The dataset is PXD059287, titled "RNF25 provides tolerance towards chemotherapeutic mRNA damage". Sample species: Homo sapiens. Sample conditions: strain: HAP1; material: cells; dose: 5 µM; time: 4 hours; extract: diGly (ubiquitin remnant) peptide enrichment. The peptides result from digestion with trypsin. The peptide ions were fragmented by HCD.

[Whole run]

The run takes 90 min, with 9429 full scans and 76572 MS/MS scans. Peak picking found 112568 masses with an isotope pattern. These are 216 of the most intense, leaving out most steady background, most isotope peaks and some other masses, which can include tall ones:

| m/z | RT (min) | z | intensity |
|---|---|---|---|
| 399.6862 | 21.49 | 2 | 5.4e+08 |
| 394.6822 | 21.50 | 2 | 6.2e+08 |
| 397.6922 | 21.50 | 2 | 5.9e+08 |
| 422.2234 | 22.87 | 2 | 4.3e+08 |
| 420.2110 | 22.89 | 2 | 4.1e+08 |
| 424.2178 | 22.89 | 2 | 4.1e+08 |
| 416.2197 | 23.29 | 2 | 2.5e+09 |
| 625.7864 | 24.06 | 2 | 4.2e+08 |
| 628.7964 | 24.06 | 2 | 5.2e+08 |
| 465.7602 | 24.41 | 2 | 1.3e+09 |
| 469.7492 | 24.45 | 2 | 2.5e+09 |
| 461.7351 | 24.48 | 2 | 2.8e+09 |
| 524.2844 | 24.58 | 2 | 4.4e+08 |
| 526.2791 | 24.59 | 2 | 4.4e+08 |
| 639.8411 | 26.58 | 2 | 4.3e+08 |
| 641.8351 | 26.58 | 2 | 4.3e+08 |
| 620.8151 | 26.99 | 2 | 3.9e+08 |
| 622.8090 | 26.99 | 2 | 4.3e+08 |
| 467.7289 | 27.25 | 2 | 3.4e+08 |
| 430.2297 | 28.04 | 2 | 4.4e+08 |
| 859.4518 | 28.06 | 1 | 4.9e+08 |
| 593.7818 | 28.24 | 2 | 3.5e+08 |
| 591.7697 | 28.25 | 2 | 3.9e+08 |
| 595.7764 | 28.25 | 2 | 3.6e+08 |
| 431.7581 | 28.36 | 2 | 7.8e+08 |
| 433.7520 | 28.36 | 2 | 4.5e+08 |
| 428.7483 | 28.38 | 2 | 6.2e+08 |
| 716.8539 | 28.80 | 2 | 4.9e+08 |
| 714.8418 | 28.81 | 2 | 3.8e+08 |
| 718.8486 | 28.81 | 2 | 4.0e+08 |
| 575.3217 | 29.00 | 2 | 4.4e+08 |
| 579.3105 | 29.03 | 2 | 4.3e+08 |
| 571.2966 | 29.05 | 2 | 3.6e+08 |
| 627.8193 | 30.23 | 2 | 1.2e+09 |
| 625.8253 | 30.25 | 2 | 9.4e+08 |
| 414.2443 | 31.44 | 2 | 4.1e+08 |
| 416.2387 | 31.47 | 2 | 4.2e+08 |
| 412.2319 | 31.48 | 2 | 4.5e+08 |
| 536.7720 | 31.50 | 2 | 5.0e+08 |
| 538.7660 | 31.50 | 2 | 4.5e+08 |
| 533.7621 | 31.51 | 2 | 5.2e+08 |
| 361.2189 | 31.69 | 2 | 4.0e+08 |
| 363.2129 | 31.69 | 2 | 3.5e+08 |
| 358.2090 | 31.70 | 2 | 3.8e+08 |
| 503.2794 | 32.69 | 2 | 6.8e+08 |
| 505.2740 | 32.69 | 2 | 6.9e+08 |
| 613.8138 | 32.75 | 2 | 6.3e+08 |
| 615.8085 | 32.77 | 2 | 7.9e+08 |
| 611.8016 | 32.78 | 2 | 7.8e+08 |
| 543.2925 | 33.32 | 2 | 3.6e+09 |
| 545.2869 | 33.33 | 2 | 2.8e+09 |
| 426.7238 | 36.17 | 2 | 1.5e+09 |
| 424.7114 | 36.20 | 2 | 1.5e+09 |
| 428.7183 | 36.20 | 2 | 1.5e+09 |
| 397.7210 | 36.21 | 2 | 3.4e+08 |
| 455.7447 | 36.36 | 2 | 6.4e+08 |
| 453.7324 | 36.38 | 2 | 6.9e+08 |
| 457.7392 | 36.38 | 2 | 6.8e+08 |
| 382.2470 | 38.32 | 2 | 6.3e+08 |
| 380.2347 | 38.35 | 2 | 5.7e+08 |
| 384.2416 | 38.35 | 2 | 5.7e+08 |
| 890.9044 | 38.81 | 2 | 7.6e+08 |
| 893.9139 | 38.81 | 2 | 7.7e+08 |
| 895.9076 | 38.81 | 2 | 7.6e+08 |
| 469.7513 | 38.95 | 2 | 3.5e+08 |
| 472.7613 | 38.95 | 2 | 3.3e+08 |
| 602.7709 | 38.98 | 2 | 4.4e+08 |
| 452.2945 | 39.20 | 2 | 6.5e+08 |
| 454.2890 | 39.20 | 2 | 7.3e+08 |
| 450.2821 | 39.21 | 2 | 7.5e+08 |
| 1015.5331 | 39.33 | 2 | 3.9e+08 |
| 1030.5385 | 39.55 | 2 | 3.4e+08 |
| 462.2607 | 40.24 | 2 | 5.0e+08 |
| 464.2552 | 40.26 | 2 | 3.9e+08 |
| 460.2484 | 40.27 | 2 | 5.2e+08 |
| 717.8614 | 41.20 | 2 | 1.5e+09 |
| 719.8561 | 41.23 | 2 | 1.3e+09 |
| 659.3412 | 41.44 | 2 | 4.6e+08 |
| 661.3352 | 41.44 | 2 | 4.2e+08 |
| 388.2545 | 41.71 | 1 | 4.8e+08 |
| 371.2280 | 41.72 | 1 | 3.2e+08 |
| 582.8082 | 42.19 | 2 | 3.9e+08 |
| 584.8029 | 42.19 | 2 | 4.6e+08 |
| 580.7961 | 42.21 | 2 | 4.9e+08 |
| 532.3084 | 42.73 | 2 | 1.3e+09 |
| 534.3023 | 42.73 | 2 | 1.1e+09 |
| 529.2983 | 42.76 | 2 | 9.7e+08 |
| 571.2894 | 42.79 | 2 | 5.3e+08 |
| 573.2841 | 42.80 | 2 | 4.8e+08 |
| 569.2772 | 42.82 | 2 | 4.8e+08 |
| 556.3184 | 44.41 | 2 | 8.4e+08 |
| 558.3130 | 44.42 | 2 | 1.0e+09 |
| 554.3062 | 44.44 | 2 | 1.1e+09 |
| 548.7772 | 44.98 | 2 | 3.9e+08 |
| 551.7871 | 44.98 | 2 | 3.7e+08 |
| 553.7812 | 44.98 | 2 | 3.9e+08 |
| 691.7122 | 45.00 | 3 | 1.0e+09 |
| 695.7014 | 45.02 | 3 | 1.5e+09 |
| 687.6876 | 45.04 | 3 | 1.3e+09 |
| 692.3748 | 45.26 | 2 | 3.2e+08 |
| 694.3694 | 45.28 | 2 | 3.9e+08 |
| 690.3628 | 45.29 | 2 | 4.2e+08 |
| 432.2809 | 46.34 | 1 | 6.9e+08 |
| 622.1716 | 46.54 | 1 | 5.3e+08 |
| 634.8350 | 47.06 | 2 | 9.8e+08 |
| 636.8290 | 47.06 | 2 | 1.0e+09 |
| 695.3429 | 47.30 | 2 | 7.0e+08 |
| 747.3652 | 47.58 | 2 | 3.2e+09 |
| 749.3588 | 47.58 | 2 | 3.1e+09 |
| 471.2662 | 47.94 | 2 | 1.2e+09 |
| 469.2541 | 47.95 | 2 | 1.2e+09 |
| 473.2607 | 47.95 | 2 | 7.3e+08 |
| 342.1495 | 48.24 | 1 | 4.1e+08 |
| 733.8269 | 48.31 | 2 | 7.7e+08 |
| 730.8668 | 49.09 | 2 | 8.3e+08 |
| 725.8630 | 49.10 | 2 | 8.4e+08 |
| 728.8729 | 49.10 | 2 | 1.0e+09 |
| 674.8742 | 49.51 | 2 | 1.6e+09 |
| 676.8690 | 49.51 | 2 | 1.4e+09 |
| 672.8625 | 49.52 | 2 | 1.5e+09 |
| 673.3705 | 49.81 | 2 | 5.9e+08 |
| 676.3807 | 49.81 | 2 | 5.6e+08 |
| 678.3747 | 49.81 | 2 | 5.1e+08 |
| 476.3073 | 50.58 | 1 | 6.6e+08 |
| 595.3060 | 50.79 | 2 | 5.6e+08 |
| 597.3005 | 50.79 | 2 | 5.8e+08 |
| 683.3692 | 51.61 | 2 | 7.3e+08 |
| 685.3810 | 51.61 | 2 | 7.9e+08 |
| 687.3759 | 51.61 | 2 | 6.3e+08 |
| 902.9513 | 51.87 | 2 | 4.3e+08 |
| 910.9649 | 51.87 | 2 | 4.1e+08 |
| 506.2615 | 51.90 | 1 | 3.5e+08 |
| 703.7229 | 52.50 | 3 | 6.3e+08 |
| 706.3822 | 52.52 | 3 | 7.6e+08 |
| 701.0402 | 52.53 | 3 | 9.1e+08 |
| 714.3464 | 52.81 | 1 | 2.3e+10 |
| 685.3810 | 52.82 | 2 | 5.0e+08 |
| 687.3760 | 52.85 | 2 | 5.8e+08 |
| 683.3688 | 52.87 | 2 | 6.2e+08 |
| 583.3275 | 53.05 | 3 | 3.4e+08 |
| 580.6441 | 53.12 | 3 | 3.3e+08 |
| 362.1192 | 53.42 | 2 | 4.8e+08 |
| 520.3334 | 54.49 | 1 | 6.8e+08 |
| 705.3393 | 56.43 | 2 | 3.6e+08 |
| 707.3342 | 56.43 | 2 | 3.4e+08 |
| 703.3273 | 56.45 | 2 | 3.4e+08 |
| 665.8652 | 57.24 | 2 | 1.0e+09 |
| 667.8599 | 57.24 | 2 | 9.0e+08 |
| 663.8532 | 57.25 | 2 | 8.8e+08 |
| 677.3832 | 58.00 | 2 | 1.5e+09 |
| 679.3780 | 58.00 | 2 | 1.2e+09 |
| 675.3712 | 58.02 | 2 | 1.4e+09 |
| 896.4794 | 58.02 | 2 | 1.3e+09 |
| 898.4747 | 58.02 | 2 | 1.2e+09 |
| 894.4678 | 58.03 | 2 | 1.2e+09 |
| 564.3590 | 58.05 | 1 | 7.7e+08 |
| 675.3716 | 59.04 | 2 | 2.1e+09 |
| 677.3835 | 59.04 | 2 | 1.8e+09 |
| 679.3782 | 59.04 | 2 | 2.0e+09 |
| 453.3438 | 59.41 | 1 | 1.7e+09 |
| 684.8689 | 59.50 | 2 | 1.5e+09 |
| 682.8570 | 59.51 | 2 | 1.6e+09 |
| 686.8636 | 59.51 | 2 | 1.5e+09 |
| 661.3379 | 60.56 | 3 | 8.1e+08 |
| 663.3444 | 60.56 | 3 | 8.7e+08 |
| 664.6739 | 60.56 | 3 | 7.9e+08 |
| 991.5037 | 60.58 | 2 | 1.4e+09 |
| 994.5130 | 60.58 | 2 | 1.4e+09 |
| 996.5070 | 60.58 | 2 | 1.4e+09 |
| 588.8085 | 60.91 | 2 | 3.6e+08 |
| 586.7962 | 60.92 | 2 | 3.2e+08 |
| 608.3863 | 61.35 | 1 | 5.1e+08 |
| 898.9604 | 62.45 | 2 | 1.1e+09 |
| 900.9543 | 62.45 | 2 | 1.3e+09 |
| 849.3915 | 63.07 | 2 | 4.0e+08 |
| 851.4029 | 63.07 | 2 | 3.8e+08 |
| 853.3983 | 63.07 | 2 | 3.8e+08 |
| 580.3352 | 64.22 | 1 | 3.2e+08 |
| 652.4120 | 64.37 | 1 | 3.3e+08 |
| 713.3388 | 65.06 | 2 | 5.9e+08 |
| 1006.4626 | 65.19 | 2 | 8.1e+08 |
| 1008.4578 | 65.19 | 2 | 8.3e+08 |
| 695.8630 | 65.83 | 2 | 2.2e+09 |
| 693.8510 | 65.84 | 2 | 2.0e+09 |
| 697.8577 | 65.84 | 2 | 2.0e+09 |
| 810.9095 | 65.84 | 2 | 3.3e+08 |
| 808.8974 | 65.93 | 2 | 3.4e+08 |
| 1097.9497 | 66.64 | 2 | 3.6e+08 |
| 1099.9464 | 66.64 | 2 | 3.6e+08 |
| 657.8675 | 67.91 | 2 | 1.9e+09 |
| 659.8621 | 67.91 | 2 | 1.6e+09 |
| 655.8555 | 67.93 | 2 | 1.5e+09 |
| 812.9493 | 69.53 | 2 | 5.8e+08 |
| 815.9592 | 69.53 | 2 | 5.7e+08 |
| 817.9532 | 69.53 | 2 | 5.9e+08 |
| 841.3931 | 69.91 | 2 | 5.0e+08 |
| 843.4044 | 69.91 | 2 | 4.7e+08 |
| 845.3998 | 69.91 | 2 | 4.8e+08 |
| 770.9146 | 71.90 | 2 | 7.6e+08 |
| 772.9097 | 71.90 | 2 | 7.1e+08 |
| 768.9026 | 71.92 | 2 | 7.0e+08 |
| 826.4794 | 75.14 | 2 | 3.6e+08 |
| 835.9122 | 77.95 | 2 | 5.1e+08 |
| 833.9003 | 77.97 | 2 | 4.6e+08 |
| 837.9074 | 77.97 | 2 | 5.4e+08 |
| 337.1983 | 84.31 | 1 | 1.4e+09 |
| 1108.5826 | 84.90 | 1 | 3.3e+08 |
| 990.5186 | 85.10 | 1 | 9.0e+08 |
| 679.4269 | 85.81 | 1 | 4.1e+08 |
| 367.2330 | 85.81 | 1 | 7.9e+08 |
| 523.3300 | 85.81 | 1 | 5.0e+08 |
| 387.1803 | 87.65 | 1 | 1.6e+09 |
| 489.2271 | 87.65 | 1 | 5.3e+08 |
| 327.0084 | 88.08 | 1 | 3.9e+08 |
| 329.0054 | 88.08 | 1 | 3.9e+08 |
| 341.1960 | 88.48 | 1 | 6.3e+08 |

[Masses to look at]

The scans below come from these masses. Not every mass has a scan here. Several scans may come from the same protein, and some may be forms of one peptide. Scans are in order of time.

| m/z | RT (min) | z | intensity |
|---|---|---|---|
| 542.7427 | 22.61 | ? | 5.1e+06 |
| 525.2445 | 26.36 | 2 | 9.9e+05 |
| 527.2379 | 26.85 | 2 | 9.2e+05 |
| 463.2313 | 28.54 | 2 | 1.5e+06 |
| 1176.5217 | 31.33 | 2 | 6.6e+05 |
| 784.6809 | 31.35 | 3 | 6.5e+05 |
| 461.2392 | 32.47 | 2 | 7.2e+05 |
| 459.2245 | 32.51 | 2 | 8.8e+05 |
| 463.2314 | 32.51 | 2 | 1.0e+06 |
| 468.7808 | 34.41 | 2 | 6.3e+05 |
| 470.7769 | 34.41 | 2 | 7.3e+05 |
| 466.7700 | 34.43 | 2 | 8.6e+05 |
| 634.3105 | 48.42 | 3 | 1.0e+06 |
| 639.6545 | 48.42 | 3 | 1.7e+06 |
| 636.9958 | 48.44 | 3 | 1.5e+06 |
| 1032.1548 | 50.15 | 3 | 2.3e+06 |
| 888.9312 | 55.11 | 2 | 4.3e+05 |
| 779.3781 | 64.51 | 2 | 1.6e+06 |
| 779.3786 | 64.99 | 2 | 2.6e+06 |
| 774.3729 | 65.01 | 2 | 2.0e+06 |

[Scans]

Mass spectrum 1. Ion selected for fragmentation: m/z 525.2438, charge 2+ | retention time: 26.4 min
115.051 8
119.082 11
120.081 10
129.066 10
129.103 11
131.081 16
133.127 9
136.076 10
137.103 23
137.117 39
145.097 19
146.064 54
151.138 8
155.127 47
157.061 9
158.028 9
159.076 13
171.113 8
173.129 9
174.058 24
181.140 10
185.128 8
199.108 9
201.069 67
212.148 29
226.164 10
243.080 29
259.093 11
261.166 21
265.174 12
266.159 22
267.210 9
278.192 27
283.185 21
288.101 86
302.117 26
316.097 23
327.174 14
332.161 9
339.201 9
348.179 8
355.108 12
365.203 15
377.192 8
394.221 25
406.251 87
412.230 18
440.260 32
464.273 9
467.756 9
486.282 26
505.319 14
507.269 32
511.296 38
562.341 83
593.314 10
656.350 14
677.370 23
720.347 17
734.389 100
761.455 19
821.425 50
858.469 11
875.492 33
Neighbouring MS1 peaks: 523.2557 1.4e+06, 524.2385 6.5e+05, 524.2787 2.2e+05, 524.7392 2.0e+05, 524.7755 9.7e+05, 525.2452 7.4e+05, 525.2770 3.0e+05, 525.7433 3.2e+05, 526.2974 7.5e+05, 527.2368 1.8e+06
Ion assignments: {"y1": 181.140, "y2": 278.192, "y4": 406.251, "y5": 505.319, "y6": 562.341, "y7": 677.370, "y8": 734.389, "y9": 821.425, "b2": 316.097, "y2-NH3": 261.166, "b3-H2O": 355.108, "a1": 201.069, "a2": 288.101, "int. GA": 129.066}
Peptide call: C[+125.0477]SGDGVGAPR[+6.0201]
Est. probability: 90%

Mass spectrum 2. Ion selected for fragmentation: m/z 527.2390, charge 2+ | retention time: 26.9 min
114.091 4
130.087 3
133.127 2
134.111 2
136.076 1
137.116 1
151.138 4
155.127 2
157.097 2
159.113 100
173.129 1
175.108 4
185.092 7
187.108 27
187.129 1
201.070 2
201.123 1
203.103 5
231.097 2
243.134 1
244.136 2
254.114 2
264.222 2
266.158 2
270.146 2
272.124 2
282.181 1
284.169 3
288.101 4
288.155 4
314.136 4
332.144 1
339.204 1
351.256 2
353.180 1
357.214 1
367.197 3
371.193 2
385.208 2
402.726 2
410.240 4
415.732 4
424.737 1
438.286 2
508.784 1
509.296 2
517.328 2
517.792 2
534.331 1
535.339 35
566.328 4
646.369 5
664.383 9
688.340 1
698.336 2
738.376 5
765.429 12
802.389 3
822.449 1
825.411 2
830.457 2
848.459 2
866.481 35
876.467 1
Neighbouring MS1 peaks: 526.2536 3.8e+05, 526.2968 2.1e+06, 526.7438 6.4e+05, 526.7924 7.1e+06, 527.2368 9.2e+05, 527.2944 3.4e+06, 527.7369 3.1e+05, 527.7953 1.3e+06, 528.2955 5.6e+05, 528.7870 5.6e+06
Ion assignments: {"y2": 282.181, "y4": 410.240, "y6": 566.328, "y8": 738.376, "y9": 825.411, "a1": 201.070, "a2": 288.101}
Peptide call: C[+125.0477]SGDGVGAPR[+10.0083]
Est. probability: 45%

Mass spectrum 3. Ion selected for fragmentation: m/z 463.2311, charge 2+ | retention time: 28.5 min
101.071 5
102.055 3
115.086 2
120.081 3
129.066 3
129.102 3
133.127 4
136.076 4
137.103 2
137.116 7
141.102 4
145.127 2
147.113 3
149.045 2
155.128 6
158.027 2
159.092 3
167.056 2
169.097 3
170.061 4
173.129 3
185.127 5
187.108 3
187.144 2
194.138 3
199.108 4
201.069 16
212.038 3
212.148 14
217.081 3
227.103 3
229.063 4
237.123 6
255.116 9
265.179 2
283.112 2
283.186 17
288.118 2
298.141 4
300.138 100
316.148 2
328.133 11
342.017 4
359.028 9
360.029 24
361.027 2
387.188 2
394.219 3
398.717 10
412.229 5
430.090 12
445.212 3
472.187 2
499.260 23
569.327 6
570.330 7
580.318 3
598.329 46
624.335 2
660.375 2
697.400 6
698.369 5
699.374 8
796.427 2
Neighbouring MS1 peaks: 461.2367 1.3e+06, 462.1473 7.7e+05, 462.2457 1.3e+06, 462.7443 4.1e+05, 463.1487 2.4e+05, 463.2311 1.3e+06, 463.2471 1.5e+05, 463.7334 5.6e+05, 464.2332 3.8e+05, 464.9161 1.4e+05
Ion assignments: {"y1": 155.128, "y2": 212.148, "y3": 283.186, "y4": 412.229, "y5": 499.260, "y6": 598.329, "y7": 697.400, "b2": 328.133, "y1-H2O": 137.116, "y2-H2O": 194.138, "y4-H2O": 394.219, "y6-H2O": 580.318, "a1": 201.069, "a2": 300.138, "int. AG-CO": 101.071, "int. AG": 129.066, "int. VS-H2O": 169.097, "int. VS": 187.108, "int. SE": 217.081, "int. SEA": 288.118, "int. VSE-H2O": 298.141, "int. VSE": 316.148, "int. VSEA": 387.188, "imm E": 102.055}
Peptide call: C[+125.0477]VVSEAGK[+8.0142]
Est. probability: 90%

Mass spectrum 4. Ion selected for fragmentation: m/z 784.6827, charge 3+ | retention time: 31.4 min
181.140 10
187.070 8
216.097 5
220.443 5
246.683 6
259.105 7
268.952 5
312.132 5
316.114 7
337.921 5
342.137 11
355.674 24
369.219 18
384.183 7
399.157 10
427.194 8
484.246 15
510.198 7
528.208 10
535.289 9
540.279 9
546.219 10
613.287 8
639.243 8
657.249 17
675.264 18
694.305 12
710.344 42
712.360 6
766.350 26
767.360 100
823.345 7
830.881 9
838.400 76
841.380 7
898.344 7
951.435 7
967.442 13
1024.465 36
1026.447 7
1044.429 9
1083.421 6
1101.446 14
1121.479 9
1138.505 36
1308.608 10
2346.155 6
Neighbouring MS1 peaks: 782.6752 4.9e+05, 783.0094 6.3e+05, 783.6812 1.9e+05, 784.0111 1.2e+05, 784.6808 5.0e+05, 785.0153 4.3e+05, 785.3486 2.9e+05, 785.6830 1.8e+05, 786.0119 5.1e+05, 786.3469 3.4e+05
Ion assignments: {"y1": 181.140, "y3": 369.219, "y4": 484.246, "y5": 613.287, "y6": 710.344, "y6^2+": 355.674, "y7": 767.360, "y7^2+": 384.183, "y8": 838.400, "y9": 967.442, "y10": 1024.465, "y11": 1138.505, "y13": 1308.608, "b4": 259.105, "b7": 546.219, "b8": 675.264, "b12": 1044.429, "b13": 1101.446, "y11-NH3": 1121.479, "y17-NH3^2+": 830.881, "b5-H2O": 342.137, "b6-H2O": 399.157, "b7-H2O": 528.208, "b8-H2O": 657.249, "b11-H2O": 898.344, "b13-H2O": 1083.421, "int. GE": 187.070, "int. SQ": 216.097, "int. GEE": 316.114, "int. PGSQG": 427.194, "int. PGSQGL": 540.279}
Peptide call: SGGGTGEEPGSQGLNGEAGPEDSTR[+6.0201]
Est. probability: 99%

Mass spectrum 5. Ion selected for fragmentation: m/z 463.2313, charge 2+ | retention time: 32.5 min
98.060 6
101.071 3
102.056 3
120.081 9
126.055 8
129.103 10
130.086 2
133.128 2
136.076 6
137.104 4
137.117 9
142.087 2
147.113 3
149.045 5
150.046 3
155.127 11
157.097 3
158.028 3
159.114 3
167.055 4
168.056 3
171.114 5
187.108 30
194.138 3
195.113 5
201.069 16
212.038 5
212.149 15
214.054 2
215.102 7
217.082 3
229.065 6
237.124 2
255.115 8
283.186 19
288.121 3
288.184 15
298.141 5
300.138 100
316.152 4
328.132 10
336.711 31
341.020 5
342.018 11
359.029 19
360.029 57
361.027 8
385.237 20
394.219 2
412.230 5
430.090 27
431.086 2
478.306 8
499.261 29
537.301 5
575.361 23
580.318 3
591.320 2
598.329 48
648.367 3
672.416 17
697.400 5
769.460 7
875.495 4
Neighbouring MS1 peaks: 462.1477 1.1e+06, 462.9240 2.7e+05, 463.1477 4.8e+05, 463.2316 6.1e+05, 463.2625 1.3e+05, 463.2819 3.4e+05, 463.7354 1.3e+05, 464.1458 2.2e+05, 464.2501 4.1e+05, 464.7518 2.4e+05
Same precursor as scan 3, but 4 min later. The peaks in common include scan 3's b2, y1, y2, y3, y4, y5, y6 and y7.
Ion assignments: {"y1": 155.127, "y2": 212.149, "y3": 283.186, "y4": 412.230, "y5": 499.261, "y6": 598.329, "y7": 697.400, "b2": 328.132, "y1-H2O": 137.117, "y2-H2O": 194.138, "y4-H2O": 394.219, "y6-H2O": 580.318, "a1": 201.069, "a2": 300.138, "int. SEA": 288.121, "int. VSE-H2O": 298.141, "int. VSE": 316.152, "imm E": 102.056}
Peptide call: C[+125.0477]VVSEAGK[+8.0142]
Est. probability: 90%

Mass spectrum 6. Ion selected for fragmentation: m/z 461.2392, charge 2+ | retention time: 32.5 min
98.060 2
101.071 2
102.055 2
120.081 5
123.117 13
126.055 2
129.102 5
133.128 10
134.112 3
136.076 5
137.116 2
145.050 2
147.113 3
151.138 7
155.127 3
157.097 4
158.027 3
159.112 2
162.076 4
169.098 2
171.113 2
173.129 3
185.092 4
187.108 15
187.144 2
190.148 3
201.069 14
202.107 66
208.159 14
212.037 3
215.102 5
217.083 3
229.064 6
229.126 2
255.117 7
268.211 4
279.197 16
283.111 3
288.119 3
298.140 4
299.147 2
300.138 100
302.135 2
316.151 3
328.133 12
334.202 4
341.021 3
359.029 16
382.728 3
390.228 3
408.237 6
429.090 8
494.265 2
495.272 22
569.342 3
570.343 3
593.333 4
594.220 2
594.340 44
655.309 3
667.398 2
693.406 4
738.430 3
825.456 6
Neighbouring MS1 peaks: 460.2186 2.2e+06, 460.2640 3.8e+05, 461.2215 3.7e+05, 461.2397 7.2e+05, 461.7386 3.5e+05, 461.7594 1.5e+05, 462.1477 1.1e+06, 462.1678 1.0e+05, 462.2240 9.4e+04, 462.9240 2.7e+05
Compared with scan 3, this peptide measures about 3.98 Da lighter. Recurring here: scan 3's b2. Moved by the same mass: scan 3's y1 to 151.138, y2 to 208.159, y3 to 279.197, y4 to 408.237, y5 to 495.272.
Ion assignments: {"y1": 151.138, "y2": 208.159, "y3": 279.197, "y4": 408.237, "y5": 495.272, "y6": 594.340, "y7": 693.406, "b2": 328.133, "y1-H2O": 133.128, "y1-NH3": 134.112, "y2-H2O": 190.148, "y4-H2O": 390.228, "a1": 201.069, "a2": 300.138, "int. VS-CO": 159.112, "int. VS-H2O": 169.098, "int. VS": 187.108, "int. SE": 217.083, "int. SEA": 288.119, "int. VSE-H2O": 298.140, "int. VSE": 316.151, "imm E": 102.055}
Peptide call: C[+125.0477]VVSEAGK[+4.0251]
Est. probability: 90%

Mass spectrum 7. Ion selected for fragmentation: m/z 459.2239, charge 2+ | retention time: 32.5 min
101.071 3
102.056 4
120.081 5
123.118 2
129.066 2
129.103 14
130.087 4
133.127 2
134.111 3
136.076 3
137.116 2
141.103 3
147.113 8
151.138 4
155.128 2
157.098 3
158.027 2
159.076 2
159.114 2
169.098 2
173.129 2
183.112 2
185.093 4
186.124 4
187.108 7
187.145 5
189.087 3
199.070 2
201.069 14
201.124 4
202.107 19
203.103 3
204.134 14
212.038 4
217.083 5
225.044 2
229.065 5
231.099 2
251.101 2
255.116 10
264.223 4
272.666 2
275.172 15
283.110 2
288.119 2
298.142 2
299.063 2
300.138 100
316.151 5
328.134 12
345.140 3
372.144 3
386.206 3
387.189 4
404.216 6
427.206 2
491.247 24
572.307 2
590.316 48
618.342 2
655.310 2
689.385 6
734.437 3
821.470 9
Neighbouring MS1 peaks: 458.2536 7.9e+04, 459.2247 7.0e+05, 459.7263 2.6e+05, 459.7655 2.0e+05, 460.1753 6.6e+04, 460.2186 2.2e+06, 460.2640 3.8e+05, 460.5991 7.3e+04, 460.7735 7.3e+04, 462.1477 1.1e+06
Compared with scan 6, the neutral mass is about 4.03 Da lighter. The peaks in common include scan 6's b2. Shifted by that mass: that scan's y1 to 147.113, y2 to 204.134, y3 to 275.172, y4 to 404.216, y5 to 491.247.
Ion assignments: {"y1": 147.113, "y2": 204.134, "y3": 275.172, "y4": 404.216, "y5": 491.247, "y6": 590.316, "y7": 689.385, "b2": 328.134, "b3": 427.206, "y1-H2O": 129.103, "y1-NH3": 130.087, "y2-H2O": 186.124, "y2-NH3": 187.108, "y4-H2O": 386.206, "y4-NH3": 387.189, "y6-H2O": 572.307, "a1": 201.069, "a2": 300.138, "int. AG-CO": 101.071, "int. AG": 129.066, "int. SE-CO": 189.087, "int. SE-H2O": 199.070, "int. SE": 217.083, "int. SEA": 288.119, "int. VSE-H2O": 298.142, "int. VSE": 316.151, "int. SEAG": 345.140, "imm E": 102.056}
Peptide call: C[+125.0477]VVSEAGK
Est. probability: 90%

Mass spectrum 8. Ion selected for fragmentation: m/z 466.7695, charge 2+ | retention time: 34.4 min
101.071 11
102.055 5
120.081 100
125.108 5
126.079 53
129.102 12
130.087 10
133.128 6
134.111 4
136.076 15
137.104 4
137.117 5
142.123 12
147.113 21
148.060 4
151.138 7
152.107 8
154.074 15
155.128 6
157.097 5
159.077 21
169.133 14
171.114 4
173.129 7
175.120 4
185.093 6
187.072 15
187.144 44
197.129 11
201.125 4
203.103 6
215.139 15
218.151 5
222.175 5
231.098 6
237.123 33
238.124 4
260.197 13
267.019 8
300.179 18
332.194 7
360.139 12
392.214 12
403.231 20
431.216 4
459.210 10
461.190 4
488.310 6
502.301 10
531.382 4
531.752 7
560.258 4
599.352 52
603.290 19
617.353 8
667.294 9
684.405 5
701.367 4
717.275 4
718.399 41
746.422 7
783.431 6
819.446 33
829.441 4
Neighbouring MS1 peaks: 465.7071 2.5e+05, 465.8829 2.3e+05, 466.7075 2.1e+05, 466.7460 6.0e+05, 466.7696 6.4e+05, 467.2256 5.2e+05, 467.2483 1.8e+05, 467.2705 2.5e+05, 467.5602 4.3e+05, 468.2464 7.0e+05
Ion assignments: {"y1": 147.113, "y2": 260.197, "y4": 488.310, "y5": 617.353, "y6": 718.399, "y7": 819.446, "b2": 215.139, "y1-H2O": 129.102, "y1-NH3": 130.087, "y6-NH3": 701.367, "b2-H2O": 197.129, "a2": 187.144, "int. TEE": 360.139, "int. TEEV": 459.210, "int. TTEE": 461.190, "imm E": 102.055}
Peptide call: LTTEEVIK
Est. probability: 99%
Likely interfering peptide: DAFPVAGQK [z=2] - b2 187.072, y3 332.194, y4 403.231, y5 502.301, y6 599.352, y7 746.422

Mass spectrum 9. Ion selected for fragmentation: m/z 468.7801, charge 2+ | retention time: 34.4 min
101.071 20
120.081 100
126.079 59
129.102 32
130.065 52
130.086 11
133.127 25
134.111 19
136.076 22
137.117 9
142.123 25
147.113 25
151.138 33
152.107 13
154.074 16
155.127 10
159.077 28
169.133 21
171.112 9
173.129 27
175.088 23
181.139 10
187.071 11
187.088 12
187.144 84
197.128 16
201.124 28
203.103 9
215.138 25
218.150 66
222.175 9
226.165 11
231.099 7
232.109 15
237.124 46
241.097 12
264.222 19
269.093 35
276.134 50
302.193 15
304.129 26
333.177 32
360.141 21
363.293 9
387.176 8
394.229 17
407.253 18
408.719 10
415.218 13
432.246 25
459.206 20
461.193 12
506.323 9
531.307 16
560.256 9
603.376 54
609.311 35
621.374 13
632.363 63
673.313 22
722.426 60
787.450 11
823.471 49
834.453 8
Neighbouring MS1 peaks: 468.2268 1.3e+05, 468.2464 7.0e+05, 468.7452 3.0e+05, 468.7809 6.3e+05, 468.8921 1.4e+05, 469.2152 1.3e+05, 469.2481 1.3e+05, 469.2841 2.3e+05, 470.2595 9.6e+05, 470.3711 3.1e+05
Compared with scan 8, this peptide measures about 4.02 Da heavier. Shared peaks include scan 8's b2. Moved by the same mass: that scan's y1 to 151.138, y2 to 264.222, y5 to 621.374, y6 to 722.426, y7 to 823.471.
Ion assignments: {"y1": 151.138, "y2": 264.222, "y3": 363.293, "y5": 621.374, "y6": 722.426, "y7": 823.471, "b2": 215.138, "y1-H2O": 133.127, "y1-NH3": 134.111, "y5-H2O": 603.376, "b2-H2O": 197.128, "a2": 187.144, "int. TEE": 360.141, "int. TEEV": 459.206}
Peptide call: LTTEEVIK[+4.0251]
Est. probability: 99%

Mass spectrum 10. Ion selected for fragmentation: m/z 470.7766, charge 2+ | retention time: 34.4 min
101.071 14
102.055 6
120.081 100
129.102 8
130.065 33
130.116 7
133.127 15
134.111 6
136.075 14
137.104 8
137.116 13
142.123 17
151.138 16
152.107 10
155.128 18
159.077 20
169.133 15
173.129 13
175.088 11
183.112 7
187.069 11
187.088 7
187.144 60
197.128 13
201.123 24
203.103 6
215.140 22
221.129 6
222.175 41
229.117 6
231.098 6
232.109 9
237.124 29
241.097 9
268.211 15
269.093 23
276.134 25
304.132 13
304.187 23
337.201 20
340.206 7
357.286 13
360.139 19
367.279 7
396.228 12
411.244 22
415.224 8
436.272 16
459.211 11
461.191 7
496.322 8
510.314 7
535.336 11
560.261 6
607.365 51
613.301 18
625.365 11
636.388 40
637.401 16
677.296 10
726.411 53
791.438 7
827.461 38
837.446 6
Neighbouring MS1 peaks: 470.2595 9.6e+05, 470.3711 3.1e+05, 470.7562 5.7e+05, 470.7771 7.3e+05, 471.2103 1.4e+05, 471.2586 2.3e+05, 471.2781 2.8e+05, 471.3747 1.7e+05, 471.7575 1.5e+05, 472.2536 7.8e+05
Compared with scan 8, this peptide measures about 8.01 Da heavier. Shared peaks include scan 8's b2. Moved by the same mass: scan 8's y1 to 155.128, y2 to 268.211, y4 to 496.322, y5 to 625.365, y6 to 726.411.
Ion assignments: {"y1": 155.128, "y2": 268.211, "y3": 367.279, "y4": 496.322, "y5": 625.365, "y6": 726.411, "y7": 827.461, "b2": 215.140, "y1-H2O": 137.116, "b2-H2O": 197.128, "a2": 187.144, "int. TEE": 360.139, "int. TEEV": 459.211, "int. TTEE": 461.191, "imm E": 102.055}
Peptide call: LTTEEVIK[+8.0142]
Est. probability: 99%

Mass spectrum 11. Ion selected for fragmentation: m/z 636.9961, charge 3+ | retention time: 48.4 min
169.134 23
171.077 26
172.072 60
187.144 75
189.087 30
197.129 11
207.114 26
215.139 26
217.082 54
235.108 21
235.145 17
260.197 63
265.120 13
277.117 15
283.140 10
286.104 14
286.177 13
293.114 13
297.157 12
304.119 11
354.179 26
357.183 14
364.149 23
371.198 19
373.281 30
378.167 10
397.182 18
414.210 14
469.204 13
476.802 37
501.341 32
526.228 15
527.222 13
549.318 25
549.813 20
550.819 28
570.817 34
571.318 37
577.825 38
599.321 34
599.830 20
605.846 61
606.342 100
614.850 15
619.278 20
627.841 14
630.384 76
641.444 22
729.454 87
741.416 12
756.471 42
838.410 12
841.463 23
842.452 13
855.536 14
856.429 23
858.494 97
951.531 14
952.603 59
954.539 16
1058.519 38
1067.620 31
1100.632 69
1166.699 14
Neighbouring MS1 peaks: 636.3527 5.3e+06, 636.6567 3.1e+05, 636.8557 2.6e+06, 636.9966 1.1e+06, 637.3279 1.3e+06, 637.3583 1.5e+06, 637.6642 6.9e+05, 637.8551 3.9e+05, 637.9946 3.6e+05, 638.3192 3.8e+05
Ion assignments: {"y6": 641.444, "y7": 756.471, "y8": 855.536, "y9": 952.603, "y9^2+": 476.802, "y10": 1067.620, "y11": 1166.699, "b2": 217.082, "b3": 304.119, "b3-H2O": 286.104, "a2": 189.087}
Peptide call: TDSFEYVDPVDGTVTK[+4.0251]K[+4.0251]
Est. probability: 99%

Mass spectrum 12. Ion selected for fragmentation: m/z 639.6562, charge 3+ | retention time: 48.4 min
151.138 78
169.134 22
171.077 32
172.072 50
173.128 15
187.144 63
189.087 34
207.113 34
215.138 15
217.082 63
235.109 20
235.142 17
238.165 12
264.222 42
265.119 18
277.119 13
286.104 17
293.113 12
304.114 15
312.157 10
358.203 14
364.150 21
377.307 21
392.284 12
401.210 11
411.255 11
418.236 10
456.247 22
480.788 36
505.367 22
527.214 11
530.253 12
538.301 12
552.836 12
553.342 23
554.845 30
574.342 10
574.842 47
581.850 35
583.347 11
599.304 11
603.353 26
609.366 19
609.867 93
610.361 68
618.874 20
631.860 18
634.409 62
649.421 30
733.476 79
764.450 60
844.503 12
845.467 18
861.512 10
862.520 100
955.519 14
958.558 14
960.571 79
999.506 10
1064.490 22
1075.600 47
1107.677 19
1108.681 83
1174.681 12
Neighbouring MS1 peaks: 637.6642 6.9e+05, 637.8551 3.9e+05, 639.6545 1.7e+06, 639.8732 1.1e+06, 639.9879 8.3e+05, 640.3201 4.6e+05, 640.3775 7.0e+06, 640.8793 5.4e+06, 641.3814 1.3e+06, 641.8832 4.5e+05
Against scan 11, the neutral mass is about 7.98 Da heavier. Shared peaks include scan 11's b2 and b3. Moved by the same mass, divided by the ion's charge: that scan's y6 to 649.421, y7 to 764.450, y9 to 960.571, y9^2+ to 480.788, y10 to 1075.600.
Ion assignments: {"y3": 392.284, "y6": 649.421, "y7": 764.450, "y9": 960.571, "y9^2+": 480.788, "y10": 1075.600, "y10^2+": 538.301, "b2": 217.082, "b3": 304.114, "b3-H2O": 286.104, "a2": 189.087, "int. VDP": 312.157, "int. SFE": 364.150, "int. SFEY": 527.214}
Peptide call: TDSFEYVDPVDGTVTK[+8.0142]K[+8.0142]
Est. probability: 99%

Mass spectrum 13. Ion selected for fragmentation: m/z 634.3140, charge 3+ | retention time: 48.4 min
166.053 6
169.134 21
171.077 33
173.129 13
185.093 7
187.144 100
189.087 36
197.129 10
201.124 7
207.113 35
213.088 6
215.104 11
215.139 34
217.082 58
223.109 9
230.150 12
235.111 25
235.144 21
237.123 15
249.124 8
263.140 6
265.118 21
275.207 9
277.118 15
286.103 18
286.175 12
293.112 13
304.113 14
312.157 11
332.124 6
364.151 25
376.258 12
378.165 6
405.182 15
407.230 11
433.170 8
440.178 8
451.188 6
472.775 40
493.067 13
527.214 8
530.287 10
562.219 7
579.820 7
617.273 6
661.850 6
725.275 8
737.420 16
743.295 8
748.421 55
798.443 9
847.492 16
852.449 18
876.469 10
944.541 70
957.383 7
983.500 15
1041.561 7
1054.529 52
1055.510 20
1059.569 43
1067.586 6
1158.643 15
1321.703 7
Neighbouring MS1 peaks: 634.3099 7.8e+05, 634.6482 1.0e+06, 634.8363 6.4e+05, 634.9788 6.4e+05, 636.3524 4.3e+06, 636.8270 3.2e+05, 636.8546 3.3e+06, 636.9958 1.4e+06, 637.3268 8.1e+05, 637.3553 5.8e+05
Relative to scan 11, this peptide measures about 8.05 Da lighter. The peaks in common include scan 11's b2 and b3. Shifted by that mass, divided by the ion's charge: that scan's y7 to 748.421, y8 to 847.492, y9 to 944.541, y9^2+ to 472.775, y10 to 1059.569.
Ion assignments: {"y2": 275.207, "y3": 376.258, "y7": 748.421, "y8": 847.492, "y9": 944.541, "y9^2+": 472.775, "y10": 1059.569, "y10^2+": 530.287, "y11": 1158.643, "y11^2+": 579.820, "y12": 1321.703, "b2": 217.082, "b3": 304.113, "b4": 451.188, "b6": 743.295, "b8": 957.383, "y10-H2O": 1041.561, "b3-H2O": 286.103, "b4-H2O": 433.170, "b5-H2O": 562.219, "b6-H2O": 725.275, "a2": 189.087, "int. VDP": 312.157, "int. SFE": 364.151, "int. YVD": 378.165, "int. SFEY": 527.214}
Peptide call: TDSFEYVDPVDGTVTKK
Est. probability: 99%

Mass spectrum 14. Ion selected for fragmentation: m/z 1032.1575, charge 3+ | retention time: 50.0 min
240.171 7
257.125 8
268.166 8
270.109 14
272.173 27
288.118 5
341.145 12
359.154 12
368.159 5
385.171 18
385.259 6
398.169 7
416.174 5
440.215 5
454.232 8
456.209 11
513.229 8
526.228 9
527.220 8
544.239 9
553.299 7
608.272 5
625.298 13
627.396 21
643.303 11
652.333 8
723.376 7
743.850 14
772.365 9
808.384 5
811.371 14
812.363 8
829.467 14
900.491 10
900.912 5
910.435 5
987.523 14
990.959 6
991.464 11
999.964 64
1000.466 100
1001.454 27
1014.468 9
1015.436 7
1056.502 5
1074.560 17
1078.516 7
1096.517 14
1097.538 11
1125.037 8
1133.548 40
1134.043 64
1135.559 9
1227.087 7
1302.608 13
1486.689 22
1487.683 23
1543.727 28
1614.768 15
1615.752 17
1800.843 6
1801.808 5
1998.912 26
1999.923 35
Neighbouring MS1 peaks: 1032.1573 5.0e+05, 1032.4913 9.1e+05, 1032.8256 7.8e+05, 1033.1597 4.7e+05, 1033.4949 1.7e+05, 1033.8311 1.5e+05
Ion assignments: {"y2": 272.173, "y3": 385.259, "y4": 627.396, "y6": 829.467, "y7": 900.491, "y8": 987.523, "y9": 1074.560, "y10": 1302.608, "y12": 1486.689, "y12^2+": 743.850, "y13": 1543.727, "y13^2+": 772.365, "y14": 1614.768, "y16": 1800.843, "y16^2+": 900.912, "y18": 1998.912, "y18^2+": 999.964, "y19^2+": 1056.502, "y21^2+": 1133.548, "b3": 288.118, "b4": 359.154, "b5": 416.174, "b6": 544.239, "b7": 643.303, "b12": 1096.517, "y18-H2O^2+": 990.959, "y18-NH3^2+": 991.464, "y21-NH3^2+": 1125.037, "b3-H2O": 270.109, "b4-H2O": 341.145, "b5-H2O": 398.169, "b6-H2O": 526.228, "b6-NH3": 527.220, "b7-H2O": 625.298, "b9-H2O": 811.371, "b12-H2O": 1078.516, "int. AGQ": 257.125, "int. PGI": 268.166, "int. PTGE": 385.171, "int. PTGEA": 456.209, "int. PTGEAG": 513.229, "y18^2+ iso1": 1000.466, "y21^2+ iso1": 1134.043, "y12 iso1": 1487.683, "y18 iso1": 1999.923}
Peptide call: GTEAGQVGEPGIPTGEAGPSC[+125.0477]SSASDK[+114.0429]LPR
Est. probability: 90%

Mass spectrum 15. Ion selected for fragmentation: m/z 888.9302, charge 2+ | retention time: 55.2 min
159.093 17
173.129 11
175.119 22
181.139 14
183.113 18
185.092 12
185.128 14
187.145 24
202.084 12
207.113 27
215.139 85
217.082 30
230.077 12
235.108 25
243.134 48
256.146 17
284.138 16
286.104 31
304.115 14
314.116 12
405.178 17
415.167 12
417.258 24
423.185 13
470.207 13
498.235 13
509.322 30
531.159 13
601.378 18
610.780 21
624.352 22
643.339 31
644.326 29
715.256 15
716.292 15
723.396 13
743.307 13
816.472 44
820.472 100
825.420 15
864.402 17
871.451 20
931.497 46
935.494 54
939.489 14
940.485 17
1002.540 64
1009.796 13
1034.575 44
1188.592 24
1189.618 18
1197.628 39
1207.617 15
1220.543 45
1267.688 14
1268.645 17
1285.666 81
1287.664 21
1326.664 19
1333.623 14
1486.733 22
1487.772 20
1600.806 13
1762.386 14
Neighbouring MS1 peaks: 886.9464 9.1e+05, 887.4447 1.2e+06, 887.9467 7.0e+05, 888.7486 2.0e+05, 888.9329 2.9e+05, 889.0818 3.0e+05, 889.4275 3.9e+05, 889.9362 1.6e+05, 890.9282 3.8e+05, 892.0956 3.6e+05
Compared with scan 11, this peptide measures about 132.12 Da lighter. The peaks in common include that scan's b2 and b3. Moved by the same mass: scan 11's y6 to 509.322 (y5 here), y7 to 624.352 (y6 here), y9 to 820.472 (y8 here), y10 to 935.494 (y9 here), y11 to 1034.575 (y10 here).
Ion assignments: {"y5": 509.322, "y6": 624.352, "y8": 820.472, "y9": 935.494, "y10": 1034.575, "y11": 1197.628, "y12": 1326.664, "b2": 217.082, "b3": 304.115, "b3-H2O": 286.104}
Peptide call: TDSFEYVDPVDGTVTK[+4.0251]
Est. probability: 99%

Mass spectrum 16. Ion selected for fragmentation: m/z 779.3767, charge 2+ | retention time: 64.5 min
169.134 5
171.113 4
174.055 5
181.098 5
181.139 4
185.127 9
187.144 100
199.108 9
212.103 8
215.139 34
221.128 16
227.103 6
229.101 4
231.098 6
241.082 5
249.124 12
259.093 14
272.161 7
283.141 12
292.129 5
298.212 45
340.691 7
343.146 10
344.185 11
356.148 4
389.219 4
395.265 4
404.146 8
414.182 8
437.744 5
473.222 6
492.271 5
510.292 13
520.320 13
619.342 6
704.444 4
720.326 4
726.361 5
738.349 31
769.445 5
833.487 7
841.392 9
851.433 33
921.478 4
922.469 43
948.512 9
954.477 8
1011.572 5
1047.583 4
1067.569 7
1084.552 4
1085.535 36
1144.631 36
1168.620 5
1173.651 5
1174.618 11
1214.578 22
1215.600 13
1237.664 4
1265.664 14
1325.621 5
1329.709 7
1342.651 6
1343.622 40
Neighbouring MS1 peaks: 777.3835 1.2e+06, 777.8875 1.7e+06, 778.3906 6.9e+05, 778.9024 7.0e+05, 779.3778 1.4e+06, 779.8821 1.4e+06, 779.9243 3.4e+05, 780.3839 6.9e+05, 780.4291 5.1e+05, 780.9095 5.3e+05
Ion assignments: {"y1": 185.127, "y2": 298.212, "y4": 510.292, "y5": 738.349, "y6": 851.433, "y7": 922.469, "y8": 1085.535, "y9": 1214.578, "y10": 1343.622, "b2": 215.139, "b3": 344.185, "b4": 473.222, "y10-H2O": 1325.621, "a2": 187.144, "int. EE-CO": 231.098, "int. EE-H2O": 241.082, "int. EE": 259.093}
Peptide call: TIEEYAIC[+125.0477]PDLR[+10.0083]
Est. probability: 90%

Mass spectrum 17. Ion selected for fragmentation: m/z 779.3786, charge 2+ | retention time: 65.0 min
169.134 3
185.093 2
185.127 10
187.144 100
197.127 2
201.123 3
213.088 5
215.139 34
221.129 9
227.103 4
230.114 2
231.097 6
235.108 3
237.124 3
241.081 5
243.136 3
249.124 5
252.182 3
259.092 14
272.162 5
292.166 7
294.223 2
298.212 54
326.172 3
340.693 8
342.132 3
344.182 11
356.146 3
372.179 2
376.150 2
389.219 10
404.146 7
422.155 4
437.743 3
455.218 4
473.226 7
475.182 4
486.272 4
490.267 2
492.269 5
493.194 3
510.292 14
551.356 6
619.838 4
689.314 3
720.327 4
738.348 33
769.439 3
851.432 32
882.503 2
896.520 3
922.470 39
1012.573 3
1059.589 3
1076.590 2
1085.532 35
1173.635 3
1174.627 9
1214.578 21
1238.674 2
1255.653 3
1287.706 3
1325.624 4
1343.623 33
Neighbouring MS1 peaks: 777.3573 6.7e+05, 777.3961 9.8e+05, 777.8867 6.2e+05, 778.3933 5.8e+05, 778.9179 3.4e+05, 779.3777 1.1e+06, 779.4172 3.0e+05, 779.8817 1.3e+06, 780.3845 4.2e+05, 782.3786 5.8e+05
The same precursor as scan 16 and at about the same time. Shared peaks include that scan's y2, y4, y5, y6, y7, y8, y9 and y10.
Ion assignments: {"y1": 185.127, "y2": 298.212, "y4": 510.292, "y5": 738.348, "y6": 851.432, "y7": 922.470, "y8": 1085.532, "y9": 1214.578, "y10": 1343.623, "b2": 215.139, "b3": 344.182, "b4": 473.226, "b2-H2O": 197.127, "b3-H2O": 326.172, "b4-H2O": 455.218, "b6-H2O": 689.314, "a2": 187.144, "int. PD-CO": 185.093, "int. PD": 213.088, "int. EE-CO": 231.097, "int. YA": 235.108, "int. EE-H2O": 241.081, "int. IE": 243.136, "int. EE": 259.092, "int. IEE": 372.179, "int. EEY-H2O": 404.146, "int. EEY": 422.155, "int. EEYA": 493.194}
Peptide call: TIEEYAIC[+125.0477]PDLR[+10.0083]
Est. probability: 90%

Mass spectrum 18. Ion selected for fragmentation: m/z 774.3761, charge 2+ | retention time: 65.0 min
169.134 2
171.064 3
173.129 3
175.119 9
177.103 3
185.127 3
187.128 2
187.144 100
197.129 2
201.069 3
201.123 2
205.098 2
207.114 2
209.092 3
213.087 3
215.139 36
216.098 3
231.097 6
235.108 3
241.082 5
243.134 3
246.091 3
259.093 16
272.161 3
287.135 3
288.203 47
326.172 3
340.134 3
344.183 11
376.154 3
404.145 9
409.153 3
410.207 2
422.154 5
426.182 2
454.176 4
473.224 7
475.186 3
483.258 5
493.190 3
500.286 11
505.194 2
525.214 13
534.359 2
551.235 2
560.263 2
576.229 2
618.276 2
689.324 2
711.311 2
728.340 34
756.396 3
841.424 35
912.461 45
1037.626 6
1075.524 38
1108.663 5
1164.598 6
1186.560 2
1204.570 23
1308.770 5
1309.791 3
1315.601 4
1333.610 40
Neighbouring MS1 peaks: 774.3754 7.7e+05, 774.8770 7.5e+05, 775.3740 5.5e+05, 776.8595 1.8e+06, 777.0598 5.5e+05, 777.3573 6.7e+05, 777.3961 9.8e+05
Compared with scan 16, the neutral mass is about 10.00 Da lighter. Shared peaks include that scan's b2, b3 and b4. Shifted by that mass: that scan's y2 to 288.203, y4 to 500.286, y5 to 728.340, y6 to 841.424, y7 to 912.461.
Ion assignments: {"y1": 175.119, "y2": 288.203, "y4": 500.286, "y5": 728.340, "y6": 841.424, "y7": 912.461, "y8": 1075.524, "y9": 1204.570, "y10": 1333.610, "b2": 215.139, "b3": 344.183, "b4": 473.224, "y4-NH3": 483.258, "y5-NH3": 711.311, "y9-H2O": 1186.560, "y10-H2O": 1315.601, "b2-H2O": 197.129, "b3-H2O": 326.172, "b5-H2O": 618.276, "a2": 187.144, "int. AI": 185.127, "int. YA-CO": 207.114, "int. PD": 213.087, "int. EE-CO": 231.097, "int. YA": 235.108, "int. EE-H2O": 241.082, "int. IE": 243.134, "int. EE": 259.093, "int. EEY-H2O": 404.145, "int. EEY": 422.154, "int. EEYA": 493.190}
Peptide call: TIEEYAIC[+125.0477]PDLR
Est. probability: 90%

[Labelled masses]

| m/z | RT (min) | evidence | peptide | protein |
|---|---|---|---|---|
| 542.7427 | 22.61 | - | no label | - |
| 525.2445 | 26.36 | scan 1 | C[+125.0477]SGDGVGAPR[+6.0201] | PPM1G |
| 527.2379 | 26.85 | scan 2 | C[+125.0477]SGDGVGAPR[+10.0083] (only a guess) | PPM1G, if the peptide is right |
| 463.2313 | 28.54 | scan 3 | C[+125.0477]VVSEAGK[+8.0142] | PPM1G |
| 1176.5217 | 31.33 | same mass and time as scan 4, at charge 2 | SGGGTGEEPGSQGLNGEAGPEDSTR[+6.0201] | PPM1G |
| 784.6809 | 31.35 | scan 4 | SGGGTGEEPGSQGLNGEAGPEDSTR[+6.0201] | PPM1G |
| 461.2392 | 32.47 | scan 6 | C[+125.0477]VVSEAGK[+4.0251] | PPM1G |
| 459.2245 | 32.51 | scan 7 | C[+125.0477]VVSEAGK | PPM1G |
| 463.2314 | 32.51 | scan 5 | C[+125.0477]VVSEAGK[+8.0142] | PPM1G |
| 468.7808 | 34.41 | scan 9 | LTTEEVIK[+4.0251] | PPM1G |
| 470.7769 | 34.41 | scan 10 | LTTEEVIK[+8.0142] | PPM1G |
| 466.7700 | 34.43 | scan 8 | LTTEEVIK | PPM1G |
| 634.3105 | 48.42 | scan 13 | TDSFEYVDPVDGTVTKK | PGM5 |
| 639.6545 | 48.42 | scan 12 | TDSFEYVDPVDGTVTK[+8.0142]K[+8.0142] | PGM5 |
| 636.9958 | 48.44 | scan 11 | TDSFEYVDPVDGTVTK[+4.0251]K[+4.0251] | PGM5 |
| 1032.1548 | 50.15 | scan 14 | GTEAGQVGEPGIPTGEAGPSC[+125.0477]SSASDK[+114.0429]LPR | PPM1G |
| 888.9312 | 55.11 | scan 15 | TDSFEYVDPVDGTVTK[+4.0251] | PGM5 |
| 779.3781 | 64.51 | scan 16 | TIEEYAIC[+125.0477]PDLR[+10.0083] | PGM5 |
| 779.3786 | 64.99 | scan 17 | TIEEYAIC[+125.0477]PDLR[+10.0083] | PGM5 |
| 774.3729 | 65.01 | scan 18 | TIEEYAIC[+125.0477]PDLR | PGM5 |

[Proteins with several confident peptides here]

- Scans 1, 3, 4, 5, 6, 7, 8, 9, 10 and 14: 5 peptides of Protein phosphatase 1G (PPM1G, O15355). These scans cover residues 13-22, 105-112, 173-197, 221-250 and 351-358 of its 546 residues. Scan 2 may belong here too.
- Scans 11, 12, 13, 15, 16, 17 and 18: 3 peptides of Phosphoglucomutase-like protein 5 (PGM5, Q15124). These scans cover residues 158-169 and 476-492 of its 567 residues.